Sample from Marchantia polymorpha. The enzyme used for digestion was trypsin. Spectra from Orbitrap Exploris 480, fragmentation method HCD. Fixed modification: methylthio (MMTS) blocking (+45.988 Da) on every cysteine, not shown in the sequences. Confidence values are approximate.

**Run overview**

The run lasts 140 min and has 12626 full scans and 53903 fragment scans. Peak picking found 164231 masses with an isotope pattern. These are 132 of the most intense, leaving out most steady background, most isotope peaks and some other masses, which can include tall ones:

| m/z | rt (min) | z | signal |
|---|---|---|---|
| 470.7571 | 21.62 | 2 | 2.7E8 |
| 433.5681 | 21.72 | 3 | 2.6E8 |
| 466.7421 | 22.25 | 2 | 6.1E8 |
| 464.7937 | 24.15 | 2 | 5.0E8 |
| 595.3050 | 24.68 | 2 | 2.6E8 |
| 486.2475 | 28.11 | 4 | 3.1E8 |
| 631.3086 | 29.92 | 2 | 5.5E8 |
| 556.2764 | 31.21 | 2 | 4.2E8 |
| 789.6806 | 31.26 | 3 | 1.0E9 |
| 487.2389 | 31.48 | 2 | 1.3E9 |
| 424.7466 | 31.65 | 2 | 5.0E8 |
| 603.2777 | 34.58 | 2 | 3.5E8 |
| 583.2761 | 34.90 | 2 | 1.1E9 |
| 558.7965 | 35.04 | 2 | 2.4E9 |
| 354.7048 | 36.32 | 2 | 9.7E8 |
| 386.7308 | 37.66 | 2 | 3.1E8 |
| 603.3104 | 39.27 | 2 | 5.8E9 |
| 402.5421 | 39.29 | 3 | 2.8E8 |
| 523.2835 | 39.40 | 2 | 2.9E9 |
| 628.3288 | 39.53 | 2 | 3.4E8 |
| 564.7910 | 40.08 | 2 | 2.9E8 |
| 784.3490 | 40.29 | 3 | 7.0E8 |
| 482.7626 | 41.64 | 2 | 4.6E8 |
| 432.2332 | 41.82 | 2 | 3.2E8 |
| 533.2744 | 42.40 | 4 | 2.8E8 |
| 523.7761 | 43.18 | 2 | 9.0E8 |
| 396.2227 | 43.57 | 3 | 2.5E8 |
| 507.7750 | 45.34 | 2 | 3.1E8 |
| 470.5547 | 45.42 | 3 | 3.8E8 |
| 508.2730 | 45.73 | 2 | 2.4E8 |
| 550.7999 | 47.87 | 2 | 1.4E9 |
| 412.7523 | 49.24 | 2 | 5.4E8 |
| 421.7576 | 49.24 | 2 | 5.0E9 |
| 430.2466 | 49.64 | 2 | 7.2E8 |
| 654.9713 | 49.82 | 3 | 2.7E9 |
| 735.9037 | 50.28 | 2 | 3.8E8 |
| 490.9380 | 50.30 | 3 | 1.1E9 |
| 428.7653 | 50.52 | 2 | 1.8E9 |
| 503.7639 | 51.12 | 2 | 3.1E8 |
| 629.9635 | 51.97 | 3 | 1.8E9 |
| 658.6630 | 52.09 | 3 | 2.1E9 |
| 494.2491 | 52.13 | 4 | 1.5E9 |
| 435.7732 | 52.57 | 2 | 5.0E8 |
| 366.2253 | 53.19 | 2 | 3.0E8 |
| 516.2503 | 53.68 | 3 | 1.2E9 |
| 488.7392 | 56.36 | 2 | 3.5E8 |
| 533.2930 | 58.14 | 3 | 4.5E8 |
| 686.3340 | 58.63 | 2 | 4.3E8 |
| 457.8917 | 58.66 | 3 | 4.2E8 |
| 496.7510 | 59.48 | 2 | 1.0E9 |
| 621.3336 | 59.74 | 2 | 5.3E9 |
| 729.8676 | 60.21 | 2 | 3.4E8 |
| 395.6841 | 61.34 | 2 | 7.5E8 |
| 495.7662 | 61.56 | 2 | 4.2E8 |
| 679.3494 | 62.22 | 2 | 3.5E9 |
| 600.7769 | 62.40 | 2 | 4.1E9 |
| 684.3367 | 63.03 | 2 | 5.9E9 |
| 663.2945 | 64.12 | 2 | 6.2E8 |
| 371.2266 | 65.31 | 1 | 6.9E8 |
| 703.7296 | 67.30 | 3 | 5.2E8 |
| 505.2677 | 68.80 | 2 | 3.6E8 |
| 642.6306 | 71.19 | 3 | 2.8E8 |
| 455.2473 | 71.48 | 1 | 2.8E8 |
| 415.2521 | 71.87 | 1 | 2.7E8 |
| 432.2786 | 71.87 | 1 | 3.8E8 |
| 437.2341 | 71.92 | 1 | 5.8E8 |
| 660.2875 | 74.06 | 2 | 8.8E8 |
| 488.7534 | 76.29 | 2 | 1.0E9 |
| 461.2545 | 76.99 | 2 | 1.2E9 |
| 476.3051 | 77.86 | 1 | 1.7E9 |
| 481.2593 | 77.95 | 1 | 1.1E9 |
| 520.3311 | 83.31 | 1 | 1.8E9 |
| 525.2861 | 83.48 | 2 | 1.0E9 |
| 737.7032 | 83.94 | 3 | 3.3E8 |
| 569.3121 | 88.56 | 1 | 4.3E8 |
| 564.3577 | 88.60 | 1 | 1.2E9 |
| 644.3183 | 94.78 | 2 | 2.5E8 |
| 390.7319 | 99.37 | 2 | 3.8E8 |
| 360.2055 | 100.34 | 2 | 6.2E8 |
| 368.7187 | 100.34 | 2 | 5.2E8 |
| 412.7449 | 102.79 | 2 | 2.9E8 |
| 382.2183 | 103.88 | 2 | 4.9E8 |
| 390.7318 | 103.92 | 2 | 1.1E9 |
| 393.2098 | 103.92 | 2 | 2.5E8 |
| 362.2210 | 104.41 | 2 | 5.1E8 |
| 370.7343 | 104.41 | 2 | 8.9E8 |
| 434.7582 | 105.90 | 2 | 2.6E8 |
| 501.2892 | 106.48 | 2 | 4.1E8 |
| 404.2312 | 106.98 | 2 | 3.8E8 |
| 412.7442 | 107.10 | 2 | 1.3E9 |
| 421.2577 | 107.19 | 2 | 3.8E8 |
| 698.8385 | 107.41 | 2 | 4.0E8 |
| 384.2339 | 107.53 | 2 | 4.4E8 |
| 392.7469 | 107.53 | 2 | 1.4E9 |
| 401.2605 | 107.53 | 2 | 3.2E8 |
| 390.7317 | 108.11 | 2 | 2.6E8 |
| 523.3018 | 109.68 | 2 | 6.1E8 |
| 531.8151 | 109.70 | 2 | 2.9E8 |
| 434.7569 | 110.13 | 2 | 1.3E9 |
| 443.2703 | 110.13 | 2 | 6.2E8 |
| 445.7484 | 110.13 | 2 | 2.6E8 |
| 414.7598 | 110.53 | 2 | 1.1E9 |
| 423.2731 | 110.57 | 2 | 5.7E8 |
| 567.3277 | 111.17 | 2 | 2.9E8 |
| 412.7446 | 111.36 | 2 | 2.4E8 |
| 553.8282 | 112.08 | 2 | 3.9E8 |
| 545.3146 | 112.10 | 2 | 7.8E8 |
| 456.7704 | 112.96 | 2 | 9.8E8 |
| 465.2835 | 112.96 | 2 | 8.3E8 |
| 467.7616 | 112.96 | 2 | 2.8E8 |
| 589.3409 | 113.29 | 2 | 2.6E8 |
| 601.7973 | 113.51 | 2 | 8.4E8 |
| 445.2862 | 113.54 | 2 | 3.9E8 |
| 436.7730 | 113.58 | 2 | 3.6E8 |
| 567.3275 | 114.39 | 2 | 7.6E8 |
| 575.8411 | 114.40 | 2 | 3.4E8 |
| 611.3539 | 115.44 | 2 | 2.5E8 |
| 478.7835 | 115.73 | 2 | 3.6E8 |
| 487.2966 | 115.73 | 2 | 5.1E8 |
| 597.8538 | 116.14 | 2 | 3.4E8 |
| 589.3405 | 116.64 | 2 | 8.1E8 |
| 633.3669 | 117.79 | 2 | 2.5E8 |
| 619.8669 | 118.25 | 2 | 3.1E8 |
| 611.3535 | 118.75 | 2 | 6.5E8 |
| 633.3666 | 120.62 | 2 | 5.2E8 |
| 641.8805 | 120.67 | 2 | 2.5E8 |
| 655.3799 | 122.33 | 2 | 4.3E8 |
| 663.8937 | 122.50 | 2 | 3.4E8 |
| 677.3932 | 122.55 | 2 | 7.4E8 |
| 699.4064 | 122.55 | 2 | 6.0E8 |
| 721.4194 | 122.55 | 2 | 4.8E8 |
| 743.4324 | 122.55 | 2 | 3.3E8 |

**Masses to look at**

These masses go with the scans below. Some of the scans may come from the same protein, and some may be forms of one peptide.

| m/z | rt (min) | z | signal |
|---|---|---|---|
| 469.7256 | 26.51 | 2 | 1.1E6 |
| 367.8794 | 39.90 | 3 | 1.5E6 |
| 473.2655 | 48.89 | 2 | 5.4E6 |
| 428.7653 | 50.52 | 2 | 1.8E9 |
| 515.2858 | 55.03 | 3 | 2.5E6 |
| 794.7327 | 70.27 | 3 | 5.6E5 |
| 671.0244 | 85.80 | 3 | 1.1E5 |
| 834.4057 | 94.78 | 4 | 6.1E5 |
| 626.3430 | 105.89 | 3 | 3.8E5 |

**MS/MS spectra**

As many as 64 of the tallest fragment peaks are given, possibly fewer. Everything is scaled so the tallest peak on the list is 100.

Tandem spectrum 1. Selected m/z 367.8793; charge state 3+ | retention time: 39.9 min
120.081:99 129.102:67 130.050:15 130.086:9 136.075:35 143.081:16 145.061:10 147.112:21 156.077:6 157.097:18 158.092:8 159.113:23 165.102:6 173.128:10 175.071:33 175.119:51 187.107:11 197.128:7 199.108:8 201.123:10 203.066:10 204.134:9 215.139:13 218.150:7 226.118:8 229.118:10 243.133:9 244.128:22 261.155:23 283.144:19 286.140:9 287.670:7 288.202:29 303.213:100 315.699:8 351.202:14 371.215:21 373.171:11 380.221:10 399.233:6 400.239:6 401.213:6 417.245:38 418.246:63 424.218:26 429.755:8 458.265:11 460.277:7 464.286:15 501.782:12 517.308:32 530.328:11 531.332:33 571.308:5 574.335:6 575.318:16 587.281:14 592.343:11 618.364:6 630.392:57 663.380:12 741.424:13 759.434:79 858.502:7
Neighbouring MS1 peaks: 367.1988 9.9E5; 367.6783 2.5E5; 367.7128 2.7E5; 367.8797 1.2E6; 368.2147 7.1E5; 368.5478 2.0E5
Match: VSGVELVDKR
How sure: 0.99
Assigned peaks:
175.119  y1
303.213  y2
517.308  y4
630.392  y5
315.699  y5++
759.434  y6
380.221  y6++
858.502  y7
429.755  y7++
458.265  y8++
501.782  y9++
187.107  b2
244.128  b3
158.092  y1-NH3
401.213  y3-NH3
741.424  y6-H2O
371.215  y6-H2O++
226.118  b3-H2O
159.113  a2
129.102  GV-CO internal
145.061  SG internal
157.097  GV internal
201.123  VE-CO internal
215.139  EL-CO internal
229.118  VE internal
243.133  EL internal
286.140  GVE internal
373.171  SGVE internal

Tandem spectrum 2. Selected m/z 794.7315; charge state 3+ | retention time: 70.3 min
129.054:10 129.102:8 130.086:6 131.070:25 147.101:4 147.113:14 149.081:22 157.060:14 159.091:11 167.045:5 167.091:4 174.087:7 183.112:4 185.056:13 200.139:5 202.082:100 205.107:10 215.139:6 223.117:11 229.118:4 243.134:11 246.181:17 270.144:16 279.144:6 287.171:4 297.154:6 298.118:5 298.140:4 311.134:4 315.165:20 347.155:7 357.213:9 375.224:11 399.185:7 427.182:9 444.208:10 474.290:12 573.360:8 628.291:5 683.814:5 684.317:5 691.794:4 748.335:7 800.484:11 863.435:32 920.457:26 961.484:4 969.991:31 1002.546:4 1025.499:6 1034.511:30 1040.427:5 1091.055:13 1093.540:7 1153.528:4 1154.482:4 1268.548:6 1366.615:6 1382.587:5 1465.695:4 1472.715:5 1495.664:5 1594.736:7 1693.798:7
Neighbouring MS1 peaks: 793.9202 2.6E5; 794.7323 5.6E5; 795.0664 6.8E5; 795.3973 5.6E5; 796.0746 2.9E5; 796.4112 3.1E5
Match: SNIEVNPRPDEESDGGIVVEVK
How sure: 0.98
Assigned peaks:
147.113  y1
246.181  y2
375.224  y3
474.290  y4
573.360  y5
800.484  y8
1002.546  y10
1472.715  y14
863.435  y16++
920.457  y17++
969.991  y18++
1034.511  y19++
1091.055  y20++
202.082  b2
315.165  b3
444.208  b4
129.102  y1-H2O
130.086  y1-NH3
357.213  y3-H2O
961.484  y18-NH3++
1025.499  y19-H2O++
185.056  b2-NH3
297.154  b3-H2O
298.140  b3-NH3
427.182  b4-NH3
174.087  a2
287.171  a3
215.139  IE-CO internal
229.118  EV internal
243.134  IE internal

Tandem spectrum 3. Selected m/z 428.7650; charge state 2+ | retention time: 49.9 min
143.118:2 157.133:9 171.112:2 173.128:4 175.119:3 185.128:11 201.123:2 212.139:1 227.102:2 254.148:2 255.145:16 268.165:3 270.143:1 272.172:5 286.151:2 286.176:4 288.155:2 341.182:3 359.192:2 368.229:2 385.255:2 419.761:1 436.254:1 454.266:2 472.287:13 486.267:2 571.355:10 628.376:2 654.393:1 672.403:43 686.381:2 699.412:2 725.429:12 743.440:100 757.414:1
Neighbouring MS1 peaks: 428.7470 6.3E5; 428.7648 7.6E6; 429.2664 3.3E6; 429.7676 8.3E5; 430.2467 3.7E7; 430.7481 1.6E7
Match: LATT[Dehydrated]LSLR
How sure: 0.50
Runners-up: LATTLS[Dehydrated]LR - 0.35
Localization is not certain.
Assigned peaks under the best match:
175.119  y1
571.355  y5
672.403  y6
743.440  y7
185.128  b2
286.176  b3
654.393  y6-H2O
725.429  y7-H2O
268.165  b3-H2O
157.133  a2
419.761  p-H2O++
173.128  LS-CO internal
201.123  LS internal

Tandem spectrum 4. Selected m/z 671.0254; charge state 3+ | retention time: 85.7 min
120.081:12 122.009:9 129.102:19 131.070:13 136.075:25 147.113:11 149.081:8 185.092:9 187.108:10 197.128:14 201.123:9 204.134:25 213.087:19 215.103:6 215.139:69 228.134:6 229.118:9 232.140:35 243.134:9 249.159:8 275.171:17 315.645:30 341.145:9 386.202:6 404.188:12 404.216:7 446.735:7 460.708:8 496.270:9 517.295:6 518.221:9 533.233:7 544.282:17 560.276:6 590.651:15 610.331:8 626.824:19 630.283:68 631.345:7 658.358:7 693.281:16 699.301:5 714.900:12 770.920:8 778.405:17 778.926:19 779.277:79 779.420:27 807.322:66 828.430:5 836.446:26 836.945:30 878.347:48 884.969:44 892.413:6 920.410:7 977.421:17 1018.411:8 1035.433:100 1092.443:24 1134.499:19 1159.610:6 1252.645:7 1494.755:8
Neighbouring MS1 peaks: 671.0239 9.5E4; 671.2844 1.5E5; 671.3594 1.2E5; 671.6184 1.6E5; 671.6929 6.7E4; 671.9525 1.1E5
Match: ELPDQLRPGQVFNIEAGK
How sure: 0.99
Assigned peaks:
147.113  y1
204.134  y2
275.171  y3
404.216  y4
517.295  y5
631.345  y6
778.405  y7
1159.610  y11
658.358  y12++
714.900  y13++
778.926  y14++
836.446  y15++
884.969  y16++
243.134  b2
1494.755  b13
129.102  y1-H2O
187.108  y2-NH3
386.202  y4-H2O
215.139  a2
341.145  PDQ internal
610.331  PDQLR internal
120.081  F immonium
836.945  y15++ 13C

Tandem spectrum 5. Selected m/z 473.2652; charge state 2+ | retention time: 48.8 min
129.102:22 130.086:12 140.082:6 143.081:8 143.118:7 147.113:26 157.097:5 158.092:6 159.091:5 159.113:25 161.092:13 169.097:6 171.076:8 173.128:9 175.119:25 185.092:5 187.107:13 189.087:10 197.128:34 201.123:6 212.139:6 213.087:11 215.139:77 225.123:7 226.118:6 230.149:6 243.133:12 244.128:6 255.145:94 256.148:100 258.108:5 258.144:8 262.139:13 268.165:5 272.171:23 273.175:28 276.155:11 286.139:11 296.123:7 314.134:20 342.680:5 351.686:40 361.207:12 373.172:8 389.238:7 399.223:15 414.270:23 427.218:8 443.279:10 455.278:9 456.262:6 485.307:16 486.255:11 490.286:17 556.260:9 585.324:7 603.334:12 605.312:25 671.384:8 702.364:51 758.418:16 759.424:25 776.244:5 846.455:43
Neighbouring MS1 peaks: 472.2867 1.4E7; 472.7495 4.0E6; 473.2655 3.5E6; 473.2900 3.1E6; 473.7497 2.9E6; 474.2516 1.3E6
Relative to scan 1, this peptide measures about 156.10 Da lighter. The peaks in common include scan 1's b2 and b3. Shifted by that mass: that scan's y2 to 147.113 (y1 here), y4 to 361.207 (y3 here), y6 to 603.334 (y5 here).
Match: VSGVELVDK
How sure: 0.99
Assigned peaks:
147.113  y1
262.139  y2
361.207  y3
603.334  y5
759.424  y7
846.455  y8
187.107  b2
244.128  b3
585.324  b6
129.102  y1-H2O
130.086  y1-NH3
169.097  b2-H2O
226.118  b3-H2O
159.113  a2

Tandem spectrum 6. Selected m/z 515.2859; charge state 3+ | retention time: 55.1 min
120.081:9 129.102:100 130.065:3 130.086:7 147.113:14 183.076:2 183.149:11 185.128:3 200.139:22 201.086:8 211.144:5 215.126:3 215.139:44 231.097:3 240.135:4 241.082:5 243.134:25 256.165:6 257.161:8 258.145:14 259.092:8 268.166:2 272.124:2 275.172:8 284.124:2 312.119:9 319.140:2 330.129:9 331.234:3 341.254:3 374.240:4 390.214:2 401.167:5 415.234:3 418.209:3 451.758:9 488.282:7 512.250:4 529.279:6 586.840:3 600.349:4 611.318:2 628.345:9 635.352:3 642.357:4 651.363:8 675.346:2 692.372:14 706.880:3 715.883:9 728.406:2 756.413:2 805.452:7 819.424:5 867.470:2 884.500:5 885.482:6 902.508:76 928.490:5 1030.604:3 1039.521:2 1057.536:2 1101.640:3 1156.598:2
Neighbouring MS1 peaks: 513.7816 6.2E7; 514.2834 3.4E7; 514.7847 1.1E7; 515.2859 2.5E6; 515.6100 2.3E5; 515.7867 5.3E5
Match: IEEAAKPLGFNVQK
How sure: 0.99
Assigned peaks:
147.113  y1
275.172  y2
374.240  y3
488.282  y4
635.352  y5
692.372  y6
805.452  y7
902.508  y8
451.758  y8++
1030.604  y9
1101.640  y10
586.840  y11++
651.363  y12++
715.883  y13++
243.134  b2
129.102  y1-H2O
130.086  y1-NH3
257.161  y2-H2O
258.145  y2-NH3
675.346  y6-NH3
885.482  y8-NH3
706.880  y13-H2O++
215.139  a2
183.076  EA-H2O internal
183.149  PL-CO internal
200.139  AK internal
201.086  EA internal
211.144  PL internal
231.097  EE-CO internal
241.082  EE-H2O internal
259.092  EE internal
268.166  PLG internal
272.124  EAA internal
312.119  EEA-H2O internal
319.140  GFN internal
330.129  EEA internal
401.167  EEAA internal
415.234  PLGF internal
418.209  GFNV internal
529.279  PLGFN internal
628.345  PLGFNV internal
120.081  F immonium

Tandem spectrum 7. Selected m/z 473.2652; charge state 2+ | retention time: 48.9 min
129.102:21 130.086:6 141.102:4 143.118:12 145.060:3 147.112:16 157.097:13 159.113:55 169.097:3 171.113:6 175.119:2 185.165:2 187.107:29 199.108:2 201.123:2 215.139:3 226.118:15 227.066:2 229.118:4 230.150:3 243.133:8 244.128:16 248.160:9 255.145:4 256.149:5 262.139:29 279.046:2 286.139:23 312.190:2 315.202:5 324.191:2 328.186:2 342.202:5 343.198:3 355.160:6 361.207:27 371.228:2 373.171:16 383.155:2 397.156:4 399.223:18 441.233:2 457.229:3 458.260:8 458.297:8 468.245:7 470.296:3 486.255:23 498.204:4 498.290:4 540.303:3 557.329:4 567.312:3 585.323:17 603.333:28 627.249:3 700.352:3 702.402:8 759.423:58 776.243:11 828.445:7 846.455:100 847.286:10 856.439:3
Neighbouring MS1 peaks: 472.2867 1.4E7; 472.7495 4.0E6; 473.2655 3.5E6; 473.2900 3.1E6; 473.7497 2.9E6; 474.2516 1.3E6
The same precursor as scan 5 and at about the same time. The peaks in common include scan 5's b3, b6, y1, y2, y3, y5, y7 and y8.
Match: VSGVELVDK
How sure: 0.99
Assigned peaks:
147.112  y1
262.139  y2
361.207  y3
603.333  y5
702.402  y6
759.423  y7
846.455  y8
187.107  b2
244.128  b3
343.198  b4
585.323  b6
129.102  y1-H2O
130.086  y1-NH3
828.445  y8-H2O
169.097  b2-H2O
226.118  b3-H2O
567.312  b6-H2O
159.113  a2
315.202  a4
557.329  a6
145.060  SG internal
157.097  GV internal
201.123  VE-CO internal
215.139  EL-CO internal
229.118  VE internal
243.133  EL internal
286.139  GVE internal
324.191  VEL-H2O internal
328.186  LVD internal
342.202  VEL internal
373.171  SGVE internal
399.223  GVEL internal
457.229  ELVD internal

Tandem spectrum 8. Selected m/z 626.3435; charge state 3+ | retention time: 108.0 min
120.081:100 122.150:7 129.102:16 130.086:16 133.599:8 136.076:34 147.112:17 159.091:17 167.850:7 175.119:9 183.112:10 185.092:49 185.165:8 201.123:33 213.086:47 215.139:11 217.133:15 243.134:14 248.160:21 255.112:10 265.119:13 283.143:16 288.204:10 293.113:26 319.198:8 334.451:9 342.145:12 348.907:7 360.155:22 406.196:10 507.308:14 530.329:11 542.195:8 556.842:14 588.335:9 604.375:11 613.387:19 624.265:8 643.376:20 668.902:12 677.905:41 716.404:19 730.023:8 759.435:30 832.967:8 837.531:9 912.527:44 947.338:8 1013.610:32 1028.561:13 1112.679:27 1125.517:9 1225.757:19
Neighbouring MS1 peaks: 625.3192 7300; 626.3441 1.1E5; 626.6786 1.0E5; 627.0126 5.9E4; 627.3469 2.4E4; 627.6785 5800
Match: DPFYELVTLRPGGIATK
How sure: 0.99
Assigned peaks:
147.112  y1
248.160  y2
319.198  y3
643.376  y7
1013.610  y10
507.308  y10++
1112.679  y11
556.842  y11++
1225.757  y12
613.387  y12++
677.905  y13++
759.435  y14++
832.967  y15++
213.086  b2
360.155  b3
129.102  y1-H2O
130.086  y1-NH3
604.375  y12-H2O++
668.902  y13-H2O++
342.145  b3-H2O
185.092  a2
183.112  VT-H2O internal
201.123  VT internal
215.139  TL internal
243.134  EL internal
265.119  YE-CO internal
293.113  YE internal
406.196  YEL internal
120.081  F immonium
136.076  Y immonium

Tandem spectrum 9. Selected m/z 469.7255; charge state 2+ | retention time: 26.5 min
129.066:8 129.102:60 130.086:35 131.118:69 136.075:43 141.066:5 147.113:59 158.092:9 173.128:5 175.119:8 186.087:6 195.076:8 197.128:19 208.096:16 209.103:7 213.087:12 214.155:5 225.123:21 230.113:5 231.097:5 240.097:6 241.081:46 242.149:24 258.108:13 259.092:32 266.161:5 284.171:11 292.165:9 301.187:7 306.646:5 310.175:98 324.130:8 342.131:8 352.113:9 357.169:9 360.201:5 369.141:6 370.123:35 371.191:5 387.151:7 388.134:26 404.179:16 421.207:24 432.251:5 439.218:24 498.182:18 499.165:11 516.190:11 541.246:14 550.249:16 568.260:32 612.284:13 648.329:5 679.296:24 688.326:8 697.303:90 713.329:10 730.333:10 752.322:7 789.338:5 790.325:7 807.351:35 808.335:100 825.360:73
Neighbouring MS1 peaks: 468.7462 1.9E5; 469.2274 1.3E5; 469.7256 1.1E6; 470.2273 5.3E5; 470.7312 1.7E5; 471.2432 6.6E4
Match: IQEEEYK
How sure: 0.99
Assigned peaks:
147.113  y1
310.175  y2
439.218  y3
568.260  y4
697.303  y5
825.360  y6
242.149  b2
371.191  b3
129.102  y1-H2O
130.086  y1-NH3
292.165  y2-H2O
421.207  y3-H2O
550.249  y4-H2O
679.296  y5-H2O
807.351  y6-H2O
808.335  y6-NH3
404.179  y6-H2O++
225.123  b2-NH3
214.155  a2
230.113  QE-CO internal
231.097  EE-CO internal
240.097  QE-H2O internal
241.081  EE-H2O internal
258.108  QE internal
259.092  EE internal
369.141  QEE-H2O internal
370.123  EEE-H2O internal
387.151  QEE internal
388.134  EEE internal
516.190  QEEE internal
136.075  Y immonium

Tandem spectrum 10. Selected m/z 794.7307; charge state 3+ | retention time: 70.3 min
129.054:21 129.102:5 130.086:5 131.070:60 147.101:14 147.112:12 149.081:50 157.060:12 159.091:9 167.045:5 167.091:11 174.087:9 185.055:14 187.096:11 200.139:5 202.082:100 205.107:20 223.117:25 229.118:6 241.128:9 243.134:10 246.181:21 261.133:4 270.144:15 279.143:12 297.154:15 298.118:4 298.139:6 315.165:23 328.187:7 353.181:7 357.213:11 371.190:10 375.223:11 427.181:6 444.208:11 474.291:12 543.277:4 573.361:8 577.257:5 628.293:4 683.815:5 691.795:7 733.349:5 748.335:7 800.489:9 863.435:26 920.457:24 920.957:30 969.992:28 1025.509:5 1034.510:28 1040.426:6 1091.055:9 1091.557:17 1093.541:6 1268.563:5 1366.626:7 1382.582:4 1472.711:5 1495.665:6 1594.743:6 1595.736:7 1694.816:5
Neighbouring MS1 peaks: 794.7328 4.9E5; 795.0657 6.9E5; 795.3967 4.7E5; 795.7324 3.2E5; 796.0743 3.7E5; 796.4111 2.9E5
The same precursor as scan 2 and at about the same time. Recurring here: scan 2's y5, y8, y14, y16++, y17++, y18++, y19++ and y20++.
Match: SNIEVNPRPDEESDGGIVVEVK
How sure: 0.98
Assigned peaks:
147.112  y1
246.181  y2
375.223  y3
474.291  y4
573.361  y5
800.489  y8
1472.711  y14
863.435  y16++
920.457  y17++
969.992  y18++
1034.510  y19++
1091.055  y20++
202.082  b2
315.165  b3
444.208  b4
543.277  b5
129.102  y1-H2O
130.086  y1-NH3
357.213  y3-H2O
1025.509  y19-H2O++
185.055  b2-NH3
297.154  b3-H2O
298.139  b3-NH3
427.181  b4-NH3
174.087  a2
229.118  EV internal
243.134  IE internal
328.187  VVE internal
920.957  y17++ 13C
1091.557  y20++ 13C

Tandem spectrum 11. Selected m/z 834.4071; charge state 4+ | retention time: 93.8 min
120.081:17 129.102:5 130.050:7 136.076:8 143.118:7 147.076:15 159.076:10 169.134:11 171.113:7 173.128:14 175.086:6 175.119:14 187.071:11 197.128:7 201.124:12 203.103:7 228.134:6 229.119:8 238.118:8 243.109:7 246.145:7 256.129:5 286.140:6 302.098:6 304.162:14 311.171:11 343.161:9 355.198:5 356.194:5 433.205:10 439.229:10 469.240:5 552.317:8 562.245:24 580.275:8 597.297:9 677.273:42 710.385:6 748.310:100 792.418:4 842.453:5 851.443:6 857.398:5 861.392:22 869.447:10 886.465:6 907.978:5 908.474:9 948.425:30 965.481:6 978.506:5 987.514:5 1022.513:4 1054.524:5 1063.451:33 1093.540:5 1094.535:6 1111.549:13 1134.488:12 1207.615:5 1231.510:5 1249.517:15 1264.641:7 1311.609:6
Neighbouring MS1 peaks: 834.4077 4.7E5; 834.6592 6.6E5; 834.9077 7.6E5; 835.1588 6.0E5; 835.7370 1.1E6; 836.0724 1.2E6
Match: ASPVNQIGLNNVHGVVTSAGGLDADSIADEEER
How sure: 0.99
Assigned peaks:
175.119  y1
304.162  y2
433.205  y3
562.245  y4
677.273  y5
748.310  y6
861.392  y7
948.425  y8
1063.451  y9
1134.488  y10
1249.517  y11
159.076  b2
256.129  b3
355.198  b4
469.240  b5
597.297  b6
710.385  b7
1231.510  y11-H2O
238.118  b3-H2O
580.275  b6-NH3
978.506  b21-NH3++
228.134  a3
143.118  IG-CO internal
169.134  PV-CO internal
171.113  IG internal
173.128  VT-CO internal
187.071  DA internal
197.128  PV internal
201.124  VT internal
229.119  LD internal
243.109  NQ internal
286.140  GLD internal
302.098  DAD internal
311.171  PVN internal
343.161  GGLD internal
356.194  NQI internal
439.229  PVNQ internal
552.317  PVNQI internal

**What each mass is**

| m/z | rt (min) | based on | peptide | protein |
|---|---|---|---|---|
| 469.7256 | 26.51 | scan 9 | IQEEEYK | Uncharacterized protein (A0A176WI98) |
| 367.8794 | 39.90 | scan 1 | VSGVELVDKR | Uncharacterized protein (A0A176WI98) |
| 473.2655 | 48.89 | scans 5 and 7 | VSGVELVDK | Uncharacterized protein (A0A176WI98) |
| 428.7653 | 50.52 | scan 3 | LATT[Dehydrated]LSLR (site uncertain) | Biotin carboxyl carrier protein of acetyl-CoA carboxylase (A0A176VSK0) |
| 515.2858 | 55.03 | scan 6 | IEEAAKPLGFNVQK | non-specific serine/threonine protein kinase (A0A176VS54) |
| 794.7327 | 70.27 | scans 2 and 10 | SNIEVNPRPDEESDGGIVVEVK | Uncharacterized protein (A0A176WI98) |
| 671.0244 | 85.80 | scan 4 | ELPDQLRPGQVFNIEAGK | Uncharacterized protein (A0A176WI98) |
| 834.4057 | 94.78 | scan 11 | ASPVNQIGLNNVHGVVTSAGGLDADSIADEEER | Biotin carboxyl carrier protein of acetyl-CoA carboxylase (A0A176VSK0) |
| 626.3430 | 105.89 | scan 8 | DPFYELVTLRPGGIATK | Uncharacterized protein (A0A176WI98) |

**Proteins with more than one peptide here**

- Scans 1, 2, 4, 5, 7, 8, 9 and 10: 6 peptides of Uncharacterized protein (AXG93_673s1050, A0A176WI98). These scans cover residues 167-176, 185-201, 280-286, 388-405 and 418-439 of its 837 residues.
- Scans 3 and 11: 2 peptides of Biotin carboxyl carrier protein of acetyl-CoA carboxylase (AXG93_369s1080, A0A176VSK0). These scans cover residues 87-94 and 124-156 of its 344 residues.